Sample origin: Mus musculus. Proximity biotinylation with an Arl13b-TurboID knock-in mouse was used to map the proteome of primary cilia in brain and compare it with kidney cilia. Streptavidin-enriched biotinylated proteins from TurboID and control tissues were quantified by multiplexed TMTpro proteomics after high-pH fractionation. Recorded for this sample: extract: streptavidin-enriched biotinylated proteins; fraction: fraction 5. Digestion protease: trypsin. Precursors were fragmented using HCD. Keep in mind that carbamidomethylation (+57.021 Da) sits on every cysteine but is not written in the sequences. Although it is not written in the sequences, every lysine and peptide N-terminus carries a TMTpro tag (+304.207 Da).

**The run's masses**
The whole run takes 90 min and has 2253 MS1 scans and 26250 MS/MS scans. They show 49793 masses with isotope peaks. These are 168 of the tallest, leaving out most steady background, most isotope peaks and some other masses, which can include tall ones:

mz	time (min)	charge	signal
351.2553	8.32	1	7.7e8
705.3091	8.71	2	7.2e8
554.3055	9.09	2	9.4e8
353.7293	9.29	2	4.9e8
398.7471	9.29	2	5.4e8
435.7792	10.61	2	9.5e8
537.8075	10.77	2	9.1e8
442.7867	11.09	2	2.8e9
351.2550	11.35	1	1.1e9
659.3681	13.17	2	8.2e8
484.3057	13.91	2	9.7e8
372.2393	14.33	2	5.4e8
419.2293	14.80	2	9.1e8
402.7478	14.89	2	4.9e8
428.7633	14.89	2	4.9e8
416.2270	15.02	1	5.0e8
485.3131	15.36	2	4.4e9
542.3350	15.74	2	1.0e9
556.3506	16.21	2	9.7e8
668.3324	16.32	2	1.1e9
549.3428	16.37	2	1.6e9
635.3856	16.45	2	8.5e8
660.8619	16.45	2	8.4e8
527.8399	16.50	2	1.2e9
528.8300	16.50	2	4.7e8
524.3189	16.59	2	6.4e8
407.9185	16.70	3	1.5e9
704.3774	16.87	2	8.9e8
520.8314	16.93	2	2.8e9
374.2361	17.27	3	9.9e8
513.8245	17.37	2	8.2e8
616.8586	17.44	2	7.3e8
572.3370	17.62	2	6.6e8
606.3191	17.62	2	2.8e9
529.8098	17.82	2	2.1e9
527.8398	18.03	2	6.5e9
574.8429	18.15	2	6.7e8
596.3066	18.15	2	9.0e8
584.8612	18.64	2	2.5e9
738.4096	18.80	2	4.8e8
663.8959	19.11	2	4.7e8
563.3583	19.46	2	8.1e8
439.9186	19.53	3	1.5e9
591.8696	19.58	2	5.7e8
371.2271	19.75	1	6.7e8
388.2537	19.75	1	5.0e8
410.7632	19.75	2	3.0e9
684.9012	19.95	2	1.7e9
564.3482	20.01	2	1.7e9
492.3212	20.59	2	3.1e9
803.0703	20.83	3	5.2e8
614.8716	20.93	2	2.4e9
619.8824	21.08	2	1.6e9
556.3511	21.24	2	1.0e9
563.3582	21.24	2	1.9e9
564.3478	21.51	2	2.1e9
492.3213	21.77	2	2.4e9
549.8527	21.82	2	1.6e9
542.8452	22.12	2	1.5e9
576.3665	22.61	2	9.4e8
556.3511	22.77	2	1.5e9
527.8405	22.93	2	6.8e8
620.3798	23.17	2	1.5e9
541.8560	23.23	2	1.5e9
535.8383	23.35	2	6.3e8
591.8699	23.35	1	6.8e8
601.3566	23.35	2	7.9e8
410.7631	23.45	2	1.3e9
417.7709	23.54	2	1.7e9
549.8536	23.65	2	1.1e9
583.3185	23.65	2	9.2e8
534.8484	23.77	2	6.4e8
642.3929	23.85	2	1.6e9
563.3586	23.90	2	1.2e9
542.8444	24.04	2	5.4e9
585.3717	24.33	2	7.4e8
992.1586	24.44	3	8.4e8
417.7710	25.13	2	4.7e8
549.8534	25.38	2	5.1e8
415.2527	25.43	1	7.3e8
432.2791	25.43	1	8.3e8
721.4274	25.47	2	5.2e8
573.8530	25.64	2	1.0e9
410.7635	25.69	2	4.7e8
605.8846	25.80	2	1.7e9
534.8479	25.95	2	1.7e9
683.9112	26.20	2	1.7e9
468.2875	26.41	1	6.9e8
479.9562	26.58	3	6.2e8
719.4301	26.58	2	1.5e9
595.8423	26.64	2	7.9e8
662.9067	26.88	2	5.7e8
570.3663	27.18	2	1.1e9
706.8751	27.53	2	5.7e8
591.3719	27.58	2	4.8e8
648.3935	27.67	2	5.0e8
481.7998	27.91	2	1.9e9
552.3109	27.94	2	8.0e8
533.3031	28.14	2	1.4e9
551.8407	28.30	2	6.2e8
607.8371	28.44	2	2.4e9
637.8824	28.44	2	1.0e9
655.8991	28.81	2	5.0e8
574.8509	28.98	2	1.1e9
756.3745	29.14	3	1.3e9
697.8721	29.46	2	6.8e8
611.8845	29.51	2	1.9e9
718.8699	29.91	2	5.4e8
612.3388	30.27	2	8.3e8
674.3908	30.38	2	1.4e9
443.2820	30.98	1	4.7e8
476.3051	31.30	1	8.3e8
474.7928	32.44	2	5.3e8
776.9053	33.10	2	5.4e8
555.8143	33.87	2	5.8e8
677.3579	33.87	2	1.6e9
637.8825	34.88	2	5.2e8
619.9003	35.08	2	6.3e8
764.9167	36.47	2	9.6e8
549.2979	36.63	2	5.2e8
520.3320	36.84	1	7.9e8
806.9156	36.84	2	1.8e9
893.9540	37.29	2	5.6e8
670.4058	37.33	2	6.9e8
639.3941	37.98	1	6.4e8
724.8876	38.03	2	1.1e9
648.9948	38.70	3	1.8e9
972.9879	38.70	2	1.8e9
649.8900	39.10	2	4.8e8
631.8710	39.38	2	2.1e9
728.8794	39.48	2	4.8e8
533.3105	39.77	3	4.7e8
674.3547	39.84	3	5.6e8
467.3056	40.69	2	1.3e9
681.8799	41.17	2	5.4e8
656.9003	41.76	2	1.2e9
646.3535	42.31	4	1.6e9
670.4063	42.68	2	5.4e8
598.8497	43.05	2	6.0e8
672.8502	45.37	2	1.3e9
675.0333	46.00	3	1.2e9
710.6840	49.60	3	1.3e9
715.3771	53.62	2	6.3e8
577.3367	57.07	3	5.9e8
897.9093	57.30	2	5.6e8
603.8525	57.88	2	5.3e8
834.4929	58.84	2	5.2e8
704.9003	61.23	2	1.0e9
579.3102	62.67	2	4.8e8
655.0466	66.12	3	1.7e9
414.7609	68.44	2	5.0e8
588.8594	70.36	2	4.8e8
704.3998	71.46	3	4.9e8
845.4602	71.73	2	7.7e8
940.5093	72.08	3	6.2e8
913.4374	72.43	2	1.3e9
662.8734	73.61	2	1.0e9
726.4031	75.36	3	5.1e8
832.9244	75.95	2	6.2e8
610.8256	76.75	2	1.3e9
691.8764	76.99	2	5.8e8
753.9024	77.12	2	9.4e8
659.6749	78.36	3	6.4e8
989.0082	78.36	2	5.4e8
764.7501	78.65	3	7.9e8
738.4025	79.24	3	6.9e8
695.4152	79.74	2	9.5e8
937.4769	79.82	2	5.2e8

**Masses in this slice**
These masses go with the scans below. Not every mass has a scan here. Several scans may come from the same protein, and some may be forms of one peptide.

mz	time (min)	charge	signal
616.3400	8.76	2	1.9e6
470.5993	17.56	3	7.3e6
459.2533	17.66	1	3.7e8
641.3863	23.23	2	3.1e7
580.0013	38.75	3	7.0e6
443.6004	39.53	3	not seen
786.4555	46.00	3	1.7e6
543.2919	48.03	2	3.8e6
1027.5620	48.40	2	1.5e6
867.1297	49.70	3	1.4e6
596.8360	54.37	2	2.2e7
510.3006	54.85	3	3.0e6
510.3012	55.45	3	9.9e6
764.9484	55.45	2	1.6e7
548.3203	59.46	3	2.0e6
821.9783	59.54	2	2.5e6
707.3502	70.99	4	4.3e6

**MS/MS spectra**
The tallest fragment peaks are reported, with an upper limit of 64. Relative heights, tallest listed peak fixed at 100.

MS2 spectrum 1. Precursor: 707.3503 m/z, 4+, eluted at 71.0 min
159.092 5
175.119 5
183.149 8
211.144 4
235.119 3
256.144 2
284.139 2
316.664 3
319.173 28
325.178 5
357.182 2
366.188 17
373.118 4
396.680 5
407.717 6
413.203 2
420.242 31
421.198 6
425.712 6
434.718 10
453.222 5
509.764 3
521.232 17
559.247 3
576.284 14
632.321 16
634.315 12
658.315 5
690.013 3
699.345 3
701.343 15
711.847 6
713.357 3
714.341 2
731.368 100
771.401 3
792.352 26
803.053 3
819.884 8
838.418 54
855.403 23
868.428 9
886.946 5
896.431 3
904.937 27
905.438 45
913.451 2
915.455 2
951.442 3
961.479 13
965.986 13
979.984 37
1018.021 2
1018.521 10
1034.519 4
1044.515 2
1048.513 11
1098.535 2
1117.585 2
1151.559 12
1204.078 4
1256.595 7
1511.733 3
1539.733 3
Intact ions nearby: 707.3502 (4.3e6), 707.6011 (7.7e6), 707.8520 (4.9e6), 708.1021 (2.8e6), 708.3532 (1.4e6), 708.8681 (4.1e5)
Explained peaks: 159.09 = immonium W, 175.12 = y_1, 183.15 = internal PL-CO, 211.14 = internal PL, 235.12 = internal HP, 256.14 = internal PW-CO, 284.14 = internal PW, 319.17 = y_3, 357.18 = y_7-H2O++, 366.19 = y_7++, 373.12 = internal PDC, 413.20 = internal PLSD, 420.24 = b_1, 421.20 = internal PWH, 425.71 = y_8-H2O++, 434.72 = y_8++, 521.23 = y_5, 576.28 = y_10++, 632.32 = b_3, 634.32 = y_6, 699.35 = b_15+++, 711.85 = y_12++, 713.36 = y_7-H2O, 714.34 = y_7-NH3, 731.37 = y_7, 792.35 = b_4, 803.05 = y_21+++, 819.88 = y_14++, 838.42 = b_12++, 855.40 = y_15++, 868.43 = y_8, 886.95 = b_13++, 896.43 = y_16-NH3++, 904.94 = y_16++, 905.44 = b_5, 961.48 = y_17++, 979.98 = b_14++, 1018.02 = y_18++, 1018.52 = b_6, 1048.51 = b_15++, 1117.59 = b_7, 1151.56 = y_10, 1204.08 = y_21++
Sequence: DPDCLLVATDRDPWHPLSDGSR (99%)
Protein: Chronophin (Pdxp, P60487)

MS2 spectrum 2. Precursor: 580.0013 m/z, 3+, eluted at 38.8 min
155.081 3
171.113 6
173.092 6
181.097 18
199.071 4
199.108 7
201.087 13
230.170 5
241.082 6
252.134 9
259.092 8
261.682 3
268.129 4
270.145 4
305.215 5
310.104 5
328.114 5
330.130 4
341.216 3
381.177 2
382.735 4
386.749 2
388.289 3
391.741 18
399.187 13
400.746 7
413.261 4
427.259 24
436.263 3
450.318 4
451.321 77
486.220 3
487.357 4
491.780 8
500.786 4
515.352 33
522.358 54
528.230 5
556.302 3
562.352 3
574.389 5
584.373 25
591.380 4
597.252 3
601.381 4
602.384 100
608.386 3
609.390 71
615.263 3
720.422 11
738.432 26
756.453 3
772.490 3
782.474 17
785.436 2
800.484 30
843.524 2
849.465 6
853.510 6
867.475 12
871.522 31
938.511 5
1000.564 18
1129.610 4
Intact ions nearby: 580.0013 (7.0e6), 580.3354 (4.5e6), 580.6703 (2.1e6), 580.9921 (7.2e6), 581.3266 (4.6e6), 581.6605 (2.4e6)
Explained peaks: 155.08 = internal TA-H2O, 171.11 = internal PT-CO, 173.09 = internal TA, 181.10 = internal PT-H2O, 199.11 = internal PT, 201.09 = internal AE, 241.08 = internal EE-H2O, 252.13 = internal PTA-H2O, 259.09 = internal EE, 261.68 = y_2++, 270.15 = internal PTA, 305.22 = intact tag, 330.13 = internal AEE, 399.19 = internal PTAE, 451.32 = y_1, 487.36 = a_2, 515.35 = b_2, 522.36 = y_2, 528.23 = internal PTAEE, 574.39 = a_3, 584.37 = b_3-H2O, 591.38 = y_3-H2O, 602.38 = b_3, 609.39 = y_3, 615.26 = internal PTAEES, 720.42 = y_4-H2O, 738.43 = y_4, 772.49 = a_5, 782.47 = b_5-H2O, 800.48 = b_5, 843.52 = a_6, 849.47 = y_5-H2O, 853.51 = b_6-H2O, 867.48 = y_5, 871.52 = b_6, 938.51 = y_6, 1000.56 = b_7, 1129.61 = b_8
Sequence: PLSPTAEESAK (99%)
Protein: Protein bassoon (Bsn, O88737)

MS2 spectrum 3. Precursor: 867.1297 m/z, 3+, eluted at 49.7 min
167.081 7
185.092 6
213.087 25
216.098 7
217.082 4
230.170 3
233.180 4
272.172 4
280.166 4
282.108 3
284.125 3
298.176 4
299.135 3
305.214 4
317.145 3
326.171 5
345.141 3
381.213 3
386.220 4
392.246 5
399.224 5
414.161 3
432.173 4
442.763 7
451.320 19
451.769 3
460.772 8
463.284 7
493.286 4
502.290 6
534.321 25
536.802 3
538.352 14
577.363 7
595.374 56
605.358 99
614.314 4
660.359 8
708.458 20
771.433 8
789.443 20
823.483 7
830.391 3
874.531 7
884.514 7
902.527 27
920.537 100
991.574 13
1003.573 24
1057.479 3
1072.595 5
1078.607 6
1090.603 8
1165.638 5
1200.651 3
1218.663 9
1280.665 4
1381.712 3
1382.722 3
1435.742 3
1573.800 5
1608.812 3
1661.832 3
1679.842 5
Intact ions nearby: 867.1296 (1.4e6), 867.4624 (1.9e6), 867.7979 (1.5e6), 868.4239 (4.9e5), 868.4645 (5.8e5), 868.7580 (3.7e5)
Explained peaks: 167.08 = internal PS-H2O, 185.09 = internal PS, 213.09 = internal PD, 216.10 = internal SQ, 217.08 = internal TD, 280.17 = internal PSL-H2O, 284.13 = internal APD, 298.18 = internal PSL, 299.14 = internal TSQ-H2O, 305.21 = intact tag, 317.15 = internal TSQ, 326.17 = internal PDI, 345.14 = internal QTD, 392.25 = b_1, 399.22 = internal PSLT, 432.17 = internal SQTD, 451.32 = y_1, 451.77 = y_6-H2O++, 460.77 = y_6++, 463.28 = b_2, 534.32 = b_3, 538.35 = y_2, 577.36 = y_3-H2O, 595.37 = y_3, 605.36 = b_4, 614.31 = internal PSLTSQ, 708.46 = y_4, 771.43 = b_6-H2O, 789.44 = b_6, 823.48 = y_5, 874.53 = a_7, 884.51 = b_7-H2O, 902.53 = b_7, 920.54 = y_6, 991.57 = y_7, 1003.57 = b_8, 1072.60 = b_9-H2O, 1078.61 = y_8, 1090.60 = b_9, 1165.64 = y_9, 1200.65 = b_10-H2O, 1218.66 = b_10, 1280.67 = y_10, 1381.71 = y_11, 1382.72 = y_11 iso1, 1608.81 = b_14, 1661.83 = b_15-H2O, 1679.84 = b_15
Sequence: SAAAPSLTSQTDSSAPDIGSK (99%)
Protein: WD repeat-containing protein 91 (Wdr91, Q7TMQ7)

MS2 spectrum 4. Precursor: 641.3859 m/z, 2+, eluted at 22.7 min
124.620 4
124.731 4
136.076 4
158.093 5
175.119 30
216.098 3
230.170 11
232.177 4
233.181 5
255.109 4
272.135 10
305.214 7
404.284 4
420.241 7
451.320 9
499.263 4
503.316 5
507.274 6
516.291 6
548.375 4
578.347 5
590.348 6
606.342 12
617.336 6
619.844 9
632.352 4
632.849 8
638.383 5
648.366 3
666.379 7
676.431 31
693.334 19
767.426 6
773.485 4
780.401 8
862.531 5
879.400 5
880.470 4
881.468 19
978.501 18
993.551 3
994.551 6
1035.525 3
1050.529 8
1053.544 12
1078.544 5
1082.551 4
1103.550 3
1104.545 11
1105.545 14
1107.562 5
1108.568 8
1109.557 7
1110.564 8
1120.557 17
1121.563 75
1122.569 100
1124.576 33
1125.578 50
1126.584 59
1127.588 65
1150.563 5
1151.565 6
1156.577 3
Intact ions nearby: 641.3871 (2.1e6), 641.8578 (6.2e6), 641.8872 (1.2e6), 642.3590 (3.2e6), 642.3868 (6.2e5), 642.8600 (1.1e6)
Explained peaks: 305.21 = intact tag, 420.24 = b_1, 451.32 = y_1, 507.27 = b_2, 578.35 = a_3, 606.34 = b_3, 676.43 = y_4, 862.53 = y_6
Sequence: DSVPGAK (85%); else anything else (15%)
Protein: WD repeat-containing protein 91 (Wdr91, Q7TMQ7)

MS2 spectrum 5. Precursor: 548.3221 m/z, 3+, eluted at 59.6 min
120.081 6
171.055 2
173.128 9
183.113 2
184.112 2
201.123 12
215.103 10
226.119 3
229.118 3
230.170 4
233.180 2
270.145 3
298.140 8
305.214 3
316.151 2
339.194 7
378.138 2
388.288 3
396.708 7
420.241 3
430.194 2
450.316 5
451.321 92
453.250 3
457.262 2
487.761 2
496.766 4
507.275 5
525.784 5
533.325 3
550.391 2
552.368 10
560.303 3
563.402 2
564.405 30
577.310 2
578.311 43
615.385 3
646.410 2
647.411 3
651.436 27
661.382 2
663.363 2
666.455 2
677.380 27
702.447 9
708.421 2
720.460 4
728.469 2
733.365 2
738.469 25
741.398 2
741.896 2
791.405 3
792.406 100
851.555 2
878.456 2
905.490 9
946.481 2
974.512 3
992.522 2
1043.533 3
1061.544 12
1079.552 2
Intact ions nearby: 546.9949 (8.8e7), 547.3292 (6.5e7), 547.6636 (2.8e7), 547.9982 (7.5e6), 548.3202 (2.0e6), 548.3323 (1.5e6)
Explained peaks: 173.13 = internal LS-CO, 183.11 = internal LS-H2O, 201.12 = internal LS, 215.10 = internal VD, 229.12 = internal DL, 298.14 = internal DLS-H2O, 305.21 = intact tag, 316.15 = internal DLS, 420.24 = b_1, 451.32 = y_1, 507.28 = b_2, 533.33 = y_7++, 560.30 = b_3-H2O, 564.41 = y_2, 578.31 = b_3, 651.44 = y_3, 677.38 = b_4, 720.46 = y_4-H2O, 738.47 = y_4, 792.41 = b_5, 851.56 = y_5, 905.49 = b_6, 974.51 = b_7-H2O, 992.52 = b_7, 1061.54 = b_8-H2O, 1079.55 = b_8
Sequence: DSAVDLSSLK (99%)
Protein: Protein bassoon (Bsn, O88737)

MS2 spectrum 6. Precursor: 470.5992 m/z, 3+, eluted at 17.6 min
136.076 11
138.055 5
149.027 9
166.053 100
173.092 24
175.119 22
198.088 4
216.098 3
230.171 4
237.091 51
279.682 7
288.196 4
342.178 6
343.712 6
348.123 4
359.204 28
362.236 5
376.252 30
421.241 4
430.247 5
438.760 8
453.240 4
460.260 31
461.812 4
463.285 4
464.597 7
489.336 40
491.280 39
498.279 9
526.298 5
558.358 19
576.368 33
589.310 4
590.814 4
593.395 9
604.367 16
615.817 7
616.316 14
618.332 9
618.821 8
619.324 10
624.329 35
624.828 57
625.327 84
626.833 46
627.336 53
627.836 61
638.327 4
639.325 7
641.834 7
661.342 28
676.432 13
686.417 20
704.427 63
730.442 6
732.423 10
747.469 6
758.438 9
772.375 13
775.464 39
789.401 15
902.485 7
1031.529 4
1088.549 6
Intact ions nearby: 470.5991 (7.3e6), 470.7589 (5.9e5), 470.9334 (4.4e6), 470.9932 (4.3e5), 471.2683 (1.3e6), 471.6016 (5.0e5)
Explained peaks: 136.08 = immonium Y, 175.12 = y_1, 342.18 = y_3-NH3, 359.20 = y_3, 362.24 = b_1, 460.26 = y_7++, 463.29 = a_2, 464.60 = parent-H2O+++, 491.28 = b_2, 498.28 = y_4-NH3, 526.30 = b_6++, 576.37 = a_3, 604.37 = b_3, 661.34 = y_5-NH3, 704.43 = a_4, 732.42 = b_4, 789.40 = y_6-NH3, 902.49 = y_7-NH3, 1031.53 = y_8-NH3
Sequence: GELQYRPSR (99%)
Protein: TBC1 domain family member 10B (Tbc1d10b, Q8BHL3)

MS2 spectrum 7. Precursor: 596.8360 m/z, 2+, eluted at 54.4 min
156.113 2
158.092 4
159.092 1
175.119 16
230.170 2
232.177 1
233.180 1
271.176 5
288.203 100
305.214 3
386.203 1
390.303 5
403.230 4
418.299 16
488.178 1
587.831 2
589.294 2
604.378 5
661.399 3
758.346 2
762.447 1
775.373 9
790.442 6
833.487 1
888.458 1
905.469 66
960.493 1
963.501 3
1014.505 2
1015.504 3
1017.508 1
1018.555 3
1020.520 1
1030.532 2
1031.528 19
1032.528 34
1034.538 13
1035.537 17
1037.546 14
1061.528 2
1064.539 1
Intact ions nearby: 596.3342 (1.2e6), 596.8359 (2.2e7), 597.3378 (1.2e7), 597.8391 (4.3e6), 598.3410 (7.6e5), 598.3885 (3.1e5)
Explained peaks: 158.09 = y_1-NH3, 159.09 = immonium W, 175.12 = y_1, 271.18 = y_2-NH3, 288.20 = y_2, 305.21 = intact tag, 386.20 = y_3-NH3, 390.30 = a_1, 403.23 = y_3, 418.30 = b_1, 488.18 = internal WGED, 587.83 = parent-H2O++, 589.29 = y_5, 604.38 = b_2, 661.40 = b_3, 758.35 = y_6-NH3, 762.45 = a_4, 775.37 = y_6, 790.44 = b_4, 905.47 = b_5, 1018.56 = b_6
Sequence: IWGEDLR (99%)
Protein: Nicotinamide phosphoribosyltransferase (Nampt, Q99KQ4)

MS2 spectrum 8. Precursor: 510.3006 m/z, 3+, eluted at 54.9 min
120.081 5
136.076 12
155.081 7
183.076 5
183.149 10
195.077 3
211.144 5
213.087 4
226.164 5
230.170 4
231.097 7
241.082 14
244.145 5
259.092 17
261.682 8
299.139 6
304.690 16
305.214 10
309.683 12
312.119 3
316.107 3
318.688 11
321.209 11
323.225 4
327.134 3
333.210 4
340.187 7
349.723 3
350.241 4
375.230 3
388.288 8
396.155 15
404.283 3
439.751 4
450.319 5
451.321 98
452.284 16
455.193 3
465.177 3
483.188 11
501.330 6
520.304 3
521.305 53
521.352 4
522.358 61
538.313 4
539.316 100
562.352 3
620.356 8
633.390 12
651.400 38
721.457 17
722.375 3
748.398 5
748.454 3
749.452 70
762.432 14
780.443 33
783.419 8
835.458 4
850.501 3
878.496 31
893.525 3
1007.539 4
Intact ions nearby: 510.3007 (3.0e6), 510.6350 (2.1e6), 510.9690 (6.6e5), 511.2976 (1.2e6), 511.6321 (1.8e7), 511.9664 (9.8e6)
Explained peaks: 120.08 = immonium F, 183.15 = internal PI-CO, 211.14 = internal PI, 226.16 = y_1++, 231.10 = internal EE-CO, 241.08 = internal EE-H2O, 259.09 = internal EE, 261.68 = y_2++, 305.21 = intact tag, 340.19 = internal PIE, 451.32 = y_1, 452.28 = b_1, 521.31 = b_2-H2O, 522.36 = y_2, 539.32 = b_2, 633.39 = y_3-H2O, 651.40 = y_3, 721.46 = a_4, 749.45 = b_4, 762.43 = y_4-H2O, 780.44 = y_4, 850.50 = a_5, 878.50 = b_5, 893.53 = y_5, 1007.54 = b_6
Sequence: FSPIEEAK (99%)
Protein: Protein bassoon (Bsn, O88737)

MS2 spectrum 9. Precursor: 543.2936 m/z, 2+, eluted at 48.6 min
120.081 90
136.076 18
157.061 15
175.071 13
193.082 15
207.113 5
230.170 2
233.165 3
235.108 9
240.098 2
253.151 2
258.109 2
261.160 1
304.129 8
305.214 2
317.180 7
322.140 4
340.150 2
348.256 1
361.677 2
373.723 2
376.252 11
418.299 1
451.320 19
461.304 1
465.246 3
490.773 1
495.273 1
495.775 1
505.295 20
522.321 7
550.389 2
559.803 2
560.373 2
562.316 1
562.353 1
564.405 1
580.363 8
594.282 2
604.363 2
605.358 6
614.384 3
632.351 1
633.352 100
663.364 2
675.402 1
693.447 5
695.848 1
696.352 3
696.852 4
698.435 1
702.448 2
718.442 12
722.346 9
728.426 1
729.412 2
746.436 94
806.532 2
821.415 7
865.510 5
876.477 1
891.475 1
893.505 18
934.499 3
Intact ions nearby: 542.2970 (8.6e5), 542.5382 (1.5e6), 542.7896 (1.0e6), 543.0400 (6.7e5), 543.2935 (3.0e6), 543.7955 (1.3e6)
Explained peaks: 120.08 = immonium F, 175.07 = y_2-H2O, 193.08 = y_2, 207.11 = internal FS-CO, 233.17 = internal LF-CO, 235.11 = internal FS, 240.10 = internal EQ-H2O, 258.11 = internal EQ, 261.16 = internal LF, 305.21 = intact tag, 322.14 = y_3-H2O, 340.15 = y_3, 348.26 = a_1, 376.25 = b_1, 505.30 = b_2, 605.36 = a_3, 633.35 = b_3, 718.44 = a_4, 728.43 = b_4-H2O, 729.41 = b_4-NH3, 746.44 = b_4, 865.51 = a_5, 876.48 = b_5-NH3, 893.51 = b_5
Sequence: AEQLFSS (95%)
Protein: Chronophin (Pdxp, P60487)

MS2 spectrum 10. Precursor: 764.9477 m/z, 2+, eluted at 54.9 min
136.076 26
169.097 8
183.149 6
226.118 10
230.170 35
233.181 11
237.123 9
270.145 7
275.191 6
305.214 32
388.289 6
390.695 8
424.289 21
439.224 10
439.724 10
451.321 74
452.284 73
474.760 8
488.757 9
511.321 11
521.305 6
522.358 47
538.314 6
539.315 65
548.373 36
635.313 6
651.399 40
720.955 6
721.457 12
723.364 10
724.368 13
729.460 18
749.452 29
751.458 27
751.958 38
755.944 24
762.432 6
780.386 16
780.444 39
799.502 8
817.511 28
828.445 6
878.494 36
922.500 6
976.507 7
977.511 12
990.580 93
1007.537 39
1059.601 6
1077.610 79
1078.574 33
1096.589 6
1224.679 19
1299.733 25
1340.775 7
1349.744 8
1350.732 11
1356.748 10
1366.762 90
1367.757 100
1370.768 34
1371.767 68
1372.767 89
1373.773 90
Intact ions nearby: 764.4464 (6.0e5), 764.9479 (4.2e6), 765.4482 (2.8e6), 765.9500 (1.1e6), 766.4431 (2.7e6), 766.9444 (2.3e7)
Same neutral mass as scan 8, at another charge and at about the same time. The peaks in common include that scan's b_2, b_4, b_5, b_6, y_1, y_2, y_3 and y_4.
Explained peaks: 305.21 = intact tag, 424.29 = a_1, 451.32 = y_1, 452.28 = b_1, 511.32 = a_2, 521.31 = b_2-H2O, 522.36 = y_2, 539.32 = b_2, 651.40 = y_3, 721.46 = a_4, 749.45 = b_4, 755.94 = parent-H2O++, 762.43 = y_4-H2O, 780.44 = y_4, 878.49 = b_5, 990.58 = y_6, 1007.54 = b_6, 1059.60 = y_7-H2O, 1077.61 = y_7, 1078.57 = b_7
Sequence: FSPIEEAK (99%)
Protein: Protein bassoon (Bsn, O88737)

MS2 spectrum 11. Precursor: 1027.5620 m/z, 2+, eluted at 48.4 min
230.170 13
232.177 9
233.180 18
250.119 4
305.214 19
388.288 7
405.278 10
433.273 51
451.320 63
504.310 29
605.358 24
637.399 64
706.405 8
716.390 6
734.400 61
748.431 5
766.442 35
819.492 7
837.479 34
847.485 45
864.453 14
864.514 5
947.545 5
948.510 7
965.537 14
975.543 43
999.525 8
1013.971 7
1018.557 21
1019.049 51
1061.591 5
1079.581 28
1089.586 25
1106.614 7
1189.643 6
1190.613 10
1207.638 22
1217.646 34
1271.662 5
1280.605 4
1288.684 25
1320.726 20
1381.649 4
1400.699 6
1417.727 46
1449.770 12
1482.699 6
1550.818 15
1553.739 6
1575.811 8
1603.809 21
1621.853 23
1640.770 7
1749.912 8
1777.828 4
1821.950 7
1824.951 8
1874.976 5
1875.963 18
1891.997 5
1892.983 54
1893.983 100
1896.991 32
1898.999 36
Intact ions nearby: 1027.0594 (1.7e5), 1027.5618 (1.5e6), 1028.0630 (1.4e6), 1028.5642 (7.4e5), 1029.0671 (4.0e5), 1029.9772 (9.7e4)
Explained peaks: 305.21 = intact tag, 405.28 = a_1, 433.27 = b_1, 451.32 = y_1, 504.31 = b_2, 605.36 = b_3, 637.40 = y_2, 706.41 = a_4, 716.39 = b_4-H2O, 734.40 = b_4, 748.43 = y_3-H2O, 766.44 = y_3, 819.49 = a_5, 837.48 = y_4, 847.49 = b_5, 947.55 = a_6, 948.51 = y_5-NH3, 965.54 = y_5, 975.54 = b_6, 1018.56 = parent-H2O++, 1019.05 = parent-NH3++, 1061.59 = a_7, 1079.58 = y_6, 1089.59 = b_7, 1189.64 = a_8, 1190.61 = y_7-NH3, 1207.64 = y_7, 1217.65 = b_8, 1271.66 = b_9-NH3, 1288.68 = b_9, 1320.73 = y_8, 1400.70 = b_10-NH3, 1417.73 = b_10, 1449.77 = y_9, 1550.82 = y_10, 1575.81 = a_11, 1603.81 = b_11, 1621.85 = y_11
Sequence: QATELQNQAEWK (99%)
Protein: WD repeat-containing protein 91 (Wdr91, Q7TMQ7)

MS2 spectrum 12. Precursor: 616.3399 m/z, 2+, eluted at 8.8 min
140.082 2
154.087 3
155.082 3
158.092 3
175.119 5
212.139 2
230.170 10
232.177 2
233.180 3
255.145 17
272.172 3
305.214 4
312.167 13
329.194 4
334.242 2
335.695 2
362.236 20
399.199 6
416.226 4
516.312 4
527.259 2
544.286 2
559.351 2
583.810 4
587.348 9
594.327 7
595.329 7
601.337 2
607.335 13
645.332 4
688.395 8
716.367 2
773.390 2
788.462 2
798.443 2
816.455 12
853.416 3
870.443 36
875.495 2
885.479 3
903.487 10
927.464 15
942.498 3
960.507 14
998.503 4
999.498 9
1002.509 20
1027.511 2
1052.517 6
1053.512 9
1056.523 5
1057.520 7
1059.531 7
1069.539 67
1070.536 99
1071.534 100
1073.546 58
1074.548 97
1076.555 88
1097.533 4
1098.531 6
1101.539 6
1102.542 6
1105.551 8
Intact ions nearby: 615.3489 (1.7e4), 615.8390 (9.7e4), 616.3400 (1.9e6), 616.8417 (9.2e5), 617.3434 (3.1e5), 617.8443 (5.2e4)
Explained peaks: 158.09 = y_1-NH3, 175.12 = y_1, 255.15 = y_2-NH3, 272.17 = y_2, 305.21 = intact tag, 312.17 = y_3-NH3, 329.19 = y_3, 334.24 = a_1, 362.24 = b_1, 399.20 = y_4-NH3, 416.23 = y_4, 516.31 = b_3, 527.26 = y_5-NH3, 544.29 = y_5, 559.35 = a_4, 587.35 = b_4, 607.34 = parent-H2O++, 645.33 = y_6, 688.40 = b_5, 716.37 = y_7, 773.39 = y_8, 788.46 = a_6, 798.44 = b_6-H2O, 816.46 = b_6, 853.42 = y_9-NH3, 870.44 = y_9, 875.50 = a_7, 885.48 = b_7-H2O, 903.49 = b_7, 942.50 = b_8-H2O, 960.51 = b_8
Sequence: GPGATQSGPR (99%)
Protein: Protein bassoon (Bsn, O88737)

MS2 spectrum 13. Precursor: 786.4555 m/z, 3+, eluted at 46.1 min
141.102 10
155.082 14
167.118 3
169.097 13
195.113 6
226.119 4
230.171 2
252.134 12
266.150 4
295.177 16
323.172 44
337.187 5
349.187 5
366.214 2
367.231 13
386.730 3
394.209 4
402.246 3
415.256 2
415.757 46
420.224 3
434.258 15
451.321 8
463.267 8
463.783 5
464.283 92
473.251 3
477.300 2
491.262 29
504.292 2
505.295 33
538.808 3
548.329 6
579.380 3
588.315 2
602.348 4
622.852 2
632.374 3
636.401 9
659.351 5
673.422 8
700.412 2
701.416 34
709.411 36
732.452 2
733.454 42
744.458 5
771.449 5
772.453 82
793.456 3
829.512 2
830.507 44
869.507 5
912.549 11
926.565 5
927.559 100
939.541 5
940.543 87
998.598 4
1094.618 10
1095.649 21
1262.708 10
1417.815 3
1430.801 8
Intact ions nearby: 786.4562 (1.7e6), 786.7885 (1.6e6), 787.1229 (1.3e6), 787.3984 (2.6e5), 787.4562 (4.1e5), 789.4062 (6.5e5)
Explained peaks: 141.10 = internal AP-CO, 155.08 = internal PG, 167.12 = internal PP-CO, 169.10 = internal AP, 195.11 = internal PP, 226.12 = internal APG, 252.13 = internal PGP, 266.15 = internal PAP, 323.17 = internal PAPG, 337.19 = internal APAP, 349.19 = internal PPPG, 367.23 = y_4++, 415.76 = y_5++, 420.22 = internal PAPGP, 434.26 = b_1, 451.32 = y_1, 464.28 = y_6++, 477.30 = a_2, 491.26 = internal PAPGPA, 505.30 = b_2, 548.33 = y_8++, 579.38 = y_2, 602.35 = b_3, 632.37 = y_10++, 636.40 = y_3, 673.42 = a_4, 701.42 = b_4, 709.41 = y_12++, 733.45 = y_4, 744.46 = a_5, 772.45 = b_5, 793.46 = y_14++, 830.51 = y_5, 869.51 = b_6, 912.55 = a_7, 927.56 = y_6, 940.54 = b_7, 998.60 = y_7, 1094.62 = b_9, 1095.65 = y_8, 1262.71 = b_11, 1417.82 = y_12, 1430.80 = b_13
Sequence: EAPVAPAPGPAPAPPPGQK (99%)
Protein: Protein bassoon (Bsn, O88737)

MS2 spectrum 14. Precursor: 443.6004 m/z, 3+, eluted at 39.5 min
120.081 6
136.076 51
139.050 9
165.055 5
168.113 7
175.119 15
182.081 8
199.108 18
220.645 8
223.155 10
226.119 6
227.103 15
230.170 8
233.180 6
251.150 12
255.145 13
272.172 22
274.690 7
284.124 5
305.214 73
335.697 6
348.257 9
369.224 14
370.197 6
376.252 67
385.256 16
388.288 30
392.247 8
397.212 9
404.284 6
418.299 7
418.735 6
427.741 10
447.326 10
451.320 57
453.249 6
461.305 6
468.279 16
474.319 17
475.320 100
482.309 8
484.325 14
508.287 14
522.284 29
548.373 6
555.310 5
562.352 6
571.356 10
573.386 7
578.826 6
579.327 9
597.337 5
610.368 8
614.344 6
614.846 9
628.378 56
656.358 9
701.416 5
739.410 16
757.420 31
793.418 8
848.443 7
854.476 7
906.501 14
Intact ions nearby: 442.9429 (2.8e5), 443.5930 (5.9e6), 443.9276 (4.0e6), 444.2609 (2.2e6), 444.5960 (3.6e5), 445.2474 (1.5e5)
Explained peaks: 175.12 = y_1, 199.11 = internal PE-CO, 227.10 = internal PE, 255.15 = y_2-NH3, 272.17 = y_2, 284.12 = internal PEG, 305.21 = intact tag, 348.26 = a_1, 376.25 = b_1, 385.26 = y_3, 418.74 = y_8-H2O++, 427.74 = y_8++, 447.33 = a_2, 475.32 = b_2, 484.33 = y_4, 571.36 = y_5, 610.37 = y_6-H2O, 628.38 = y_6, 701.42 = b_4, 739.41 = y_7-H2O, 757.42 = y_7, 854.48 = y_8
Sequence: AVPEGSVIPR (99%)
Protein: Nicotinamide phosphoribosyltransferase (Nampt, Q99KQ4)

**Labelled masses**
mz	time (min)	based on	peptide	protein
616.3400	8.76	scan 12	GPGATQSGPR	Bsn
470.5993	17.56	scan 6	GELQYRPSR	Tbc1d10b
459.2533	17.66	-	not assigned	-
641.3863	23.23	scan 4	DSVPGAK	Wdr91
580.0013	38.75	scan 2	PLSPTAEESAK	Bsn
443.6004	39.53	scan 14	AVPEGSVIPR	Nampt
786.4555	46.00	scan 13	EAPVAPAPGPAPAPPPGQK	Bsn
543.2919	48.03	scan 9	AEQLFSS	Pdxp
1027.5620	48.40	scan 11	QATELQNQAEWK	Wdr91
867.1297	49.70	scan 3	SAAAPSLTSQTDSSAPDIGSK	Wdr91
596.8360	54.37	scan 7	IWGEDLR	Nampt
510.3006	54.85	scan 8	FSPIEEAK	Bsn
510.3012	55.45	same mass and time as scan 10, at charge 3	FSPIEEAK	Bsn
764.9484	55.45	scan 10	FSPIEEAK	Bsn
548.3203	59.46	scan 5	DSAVDLSSLK	Bsn
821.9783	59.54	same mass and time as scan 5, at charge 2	DSAVDLSSLK	Bsn
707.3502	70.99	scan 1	DPDCLLVATDRDPWHPLSDGSR	Pdxp

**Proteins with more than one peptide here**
- Scans 1 and 9: 2 peptides of Chronophin (Pdxp, P60487). These scans cover residues 82-88 and 164-185 of its 292 residues.
- Scans 2, 5, 8, 10, 12 and 13: 5 peptides of Protein bassoon (Bsn, O88737). These scans cover residues 266-275, 2016-2025, 2325-2343, 2864-2874 and 3381-3388 of its 3942 residues.
- Scans 3, 4 and 11: 3 peptides of WD repeat-containing protein 91 (Wdr91, Q7TMQ7). These scans cover residues 115-126, 304-310 and 514-534 of its 748 residues.
- Scans 7 and 14: 2 peptides of Nicotinamide phosphoribosyltransferase (Nampt, Q99KQ4). These scans cover residues 118-127 and 290-296 of its 491 residues.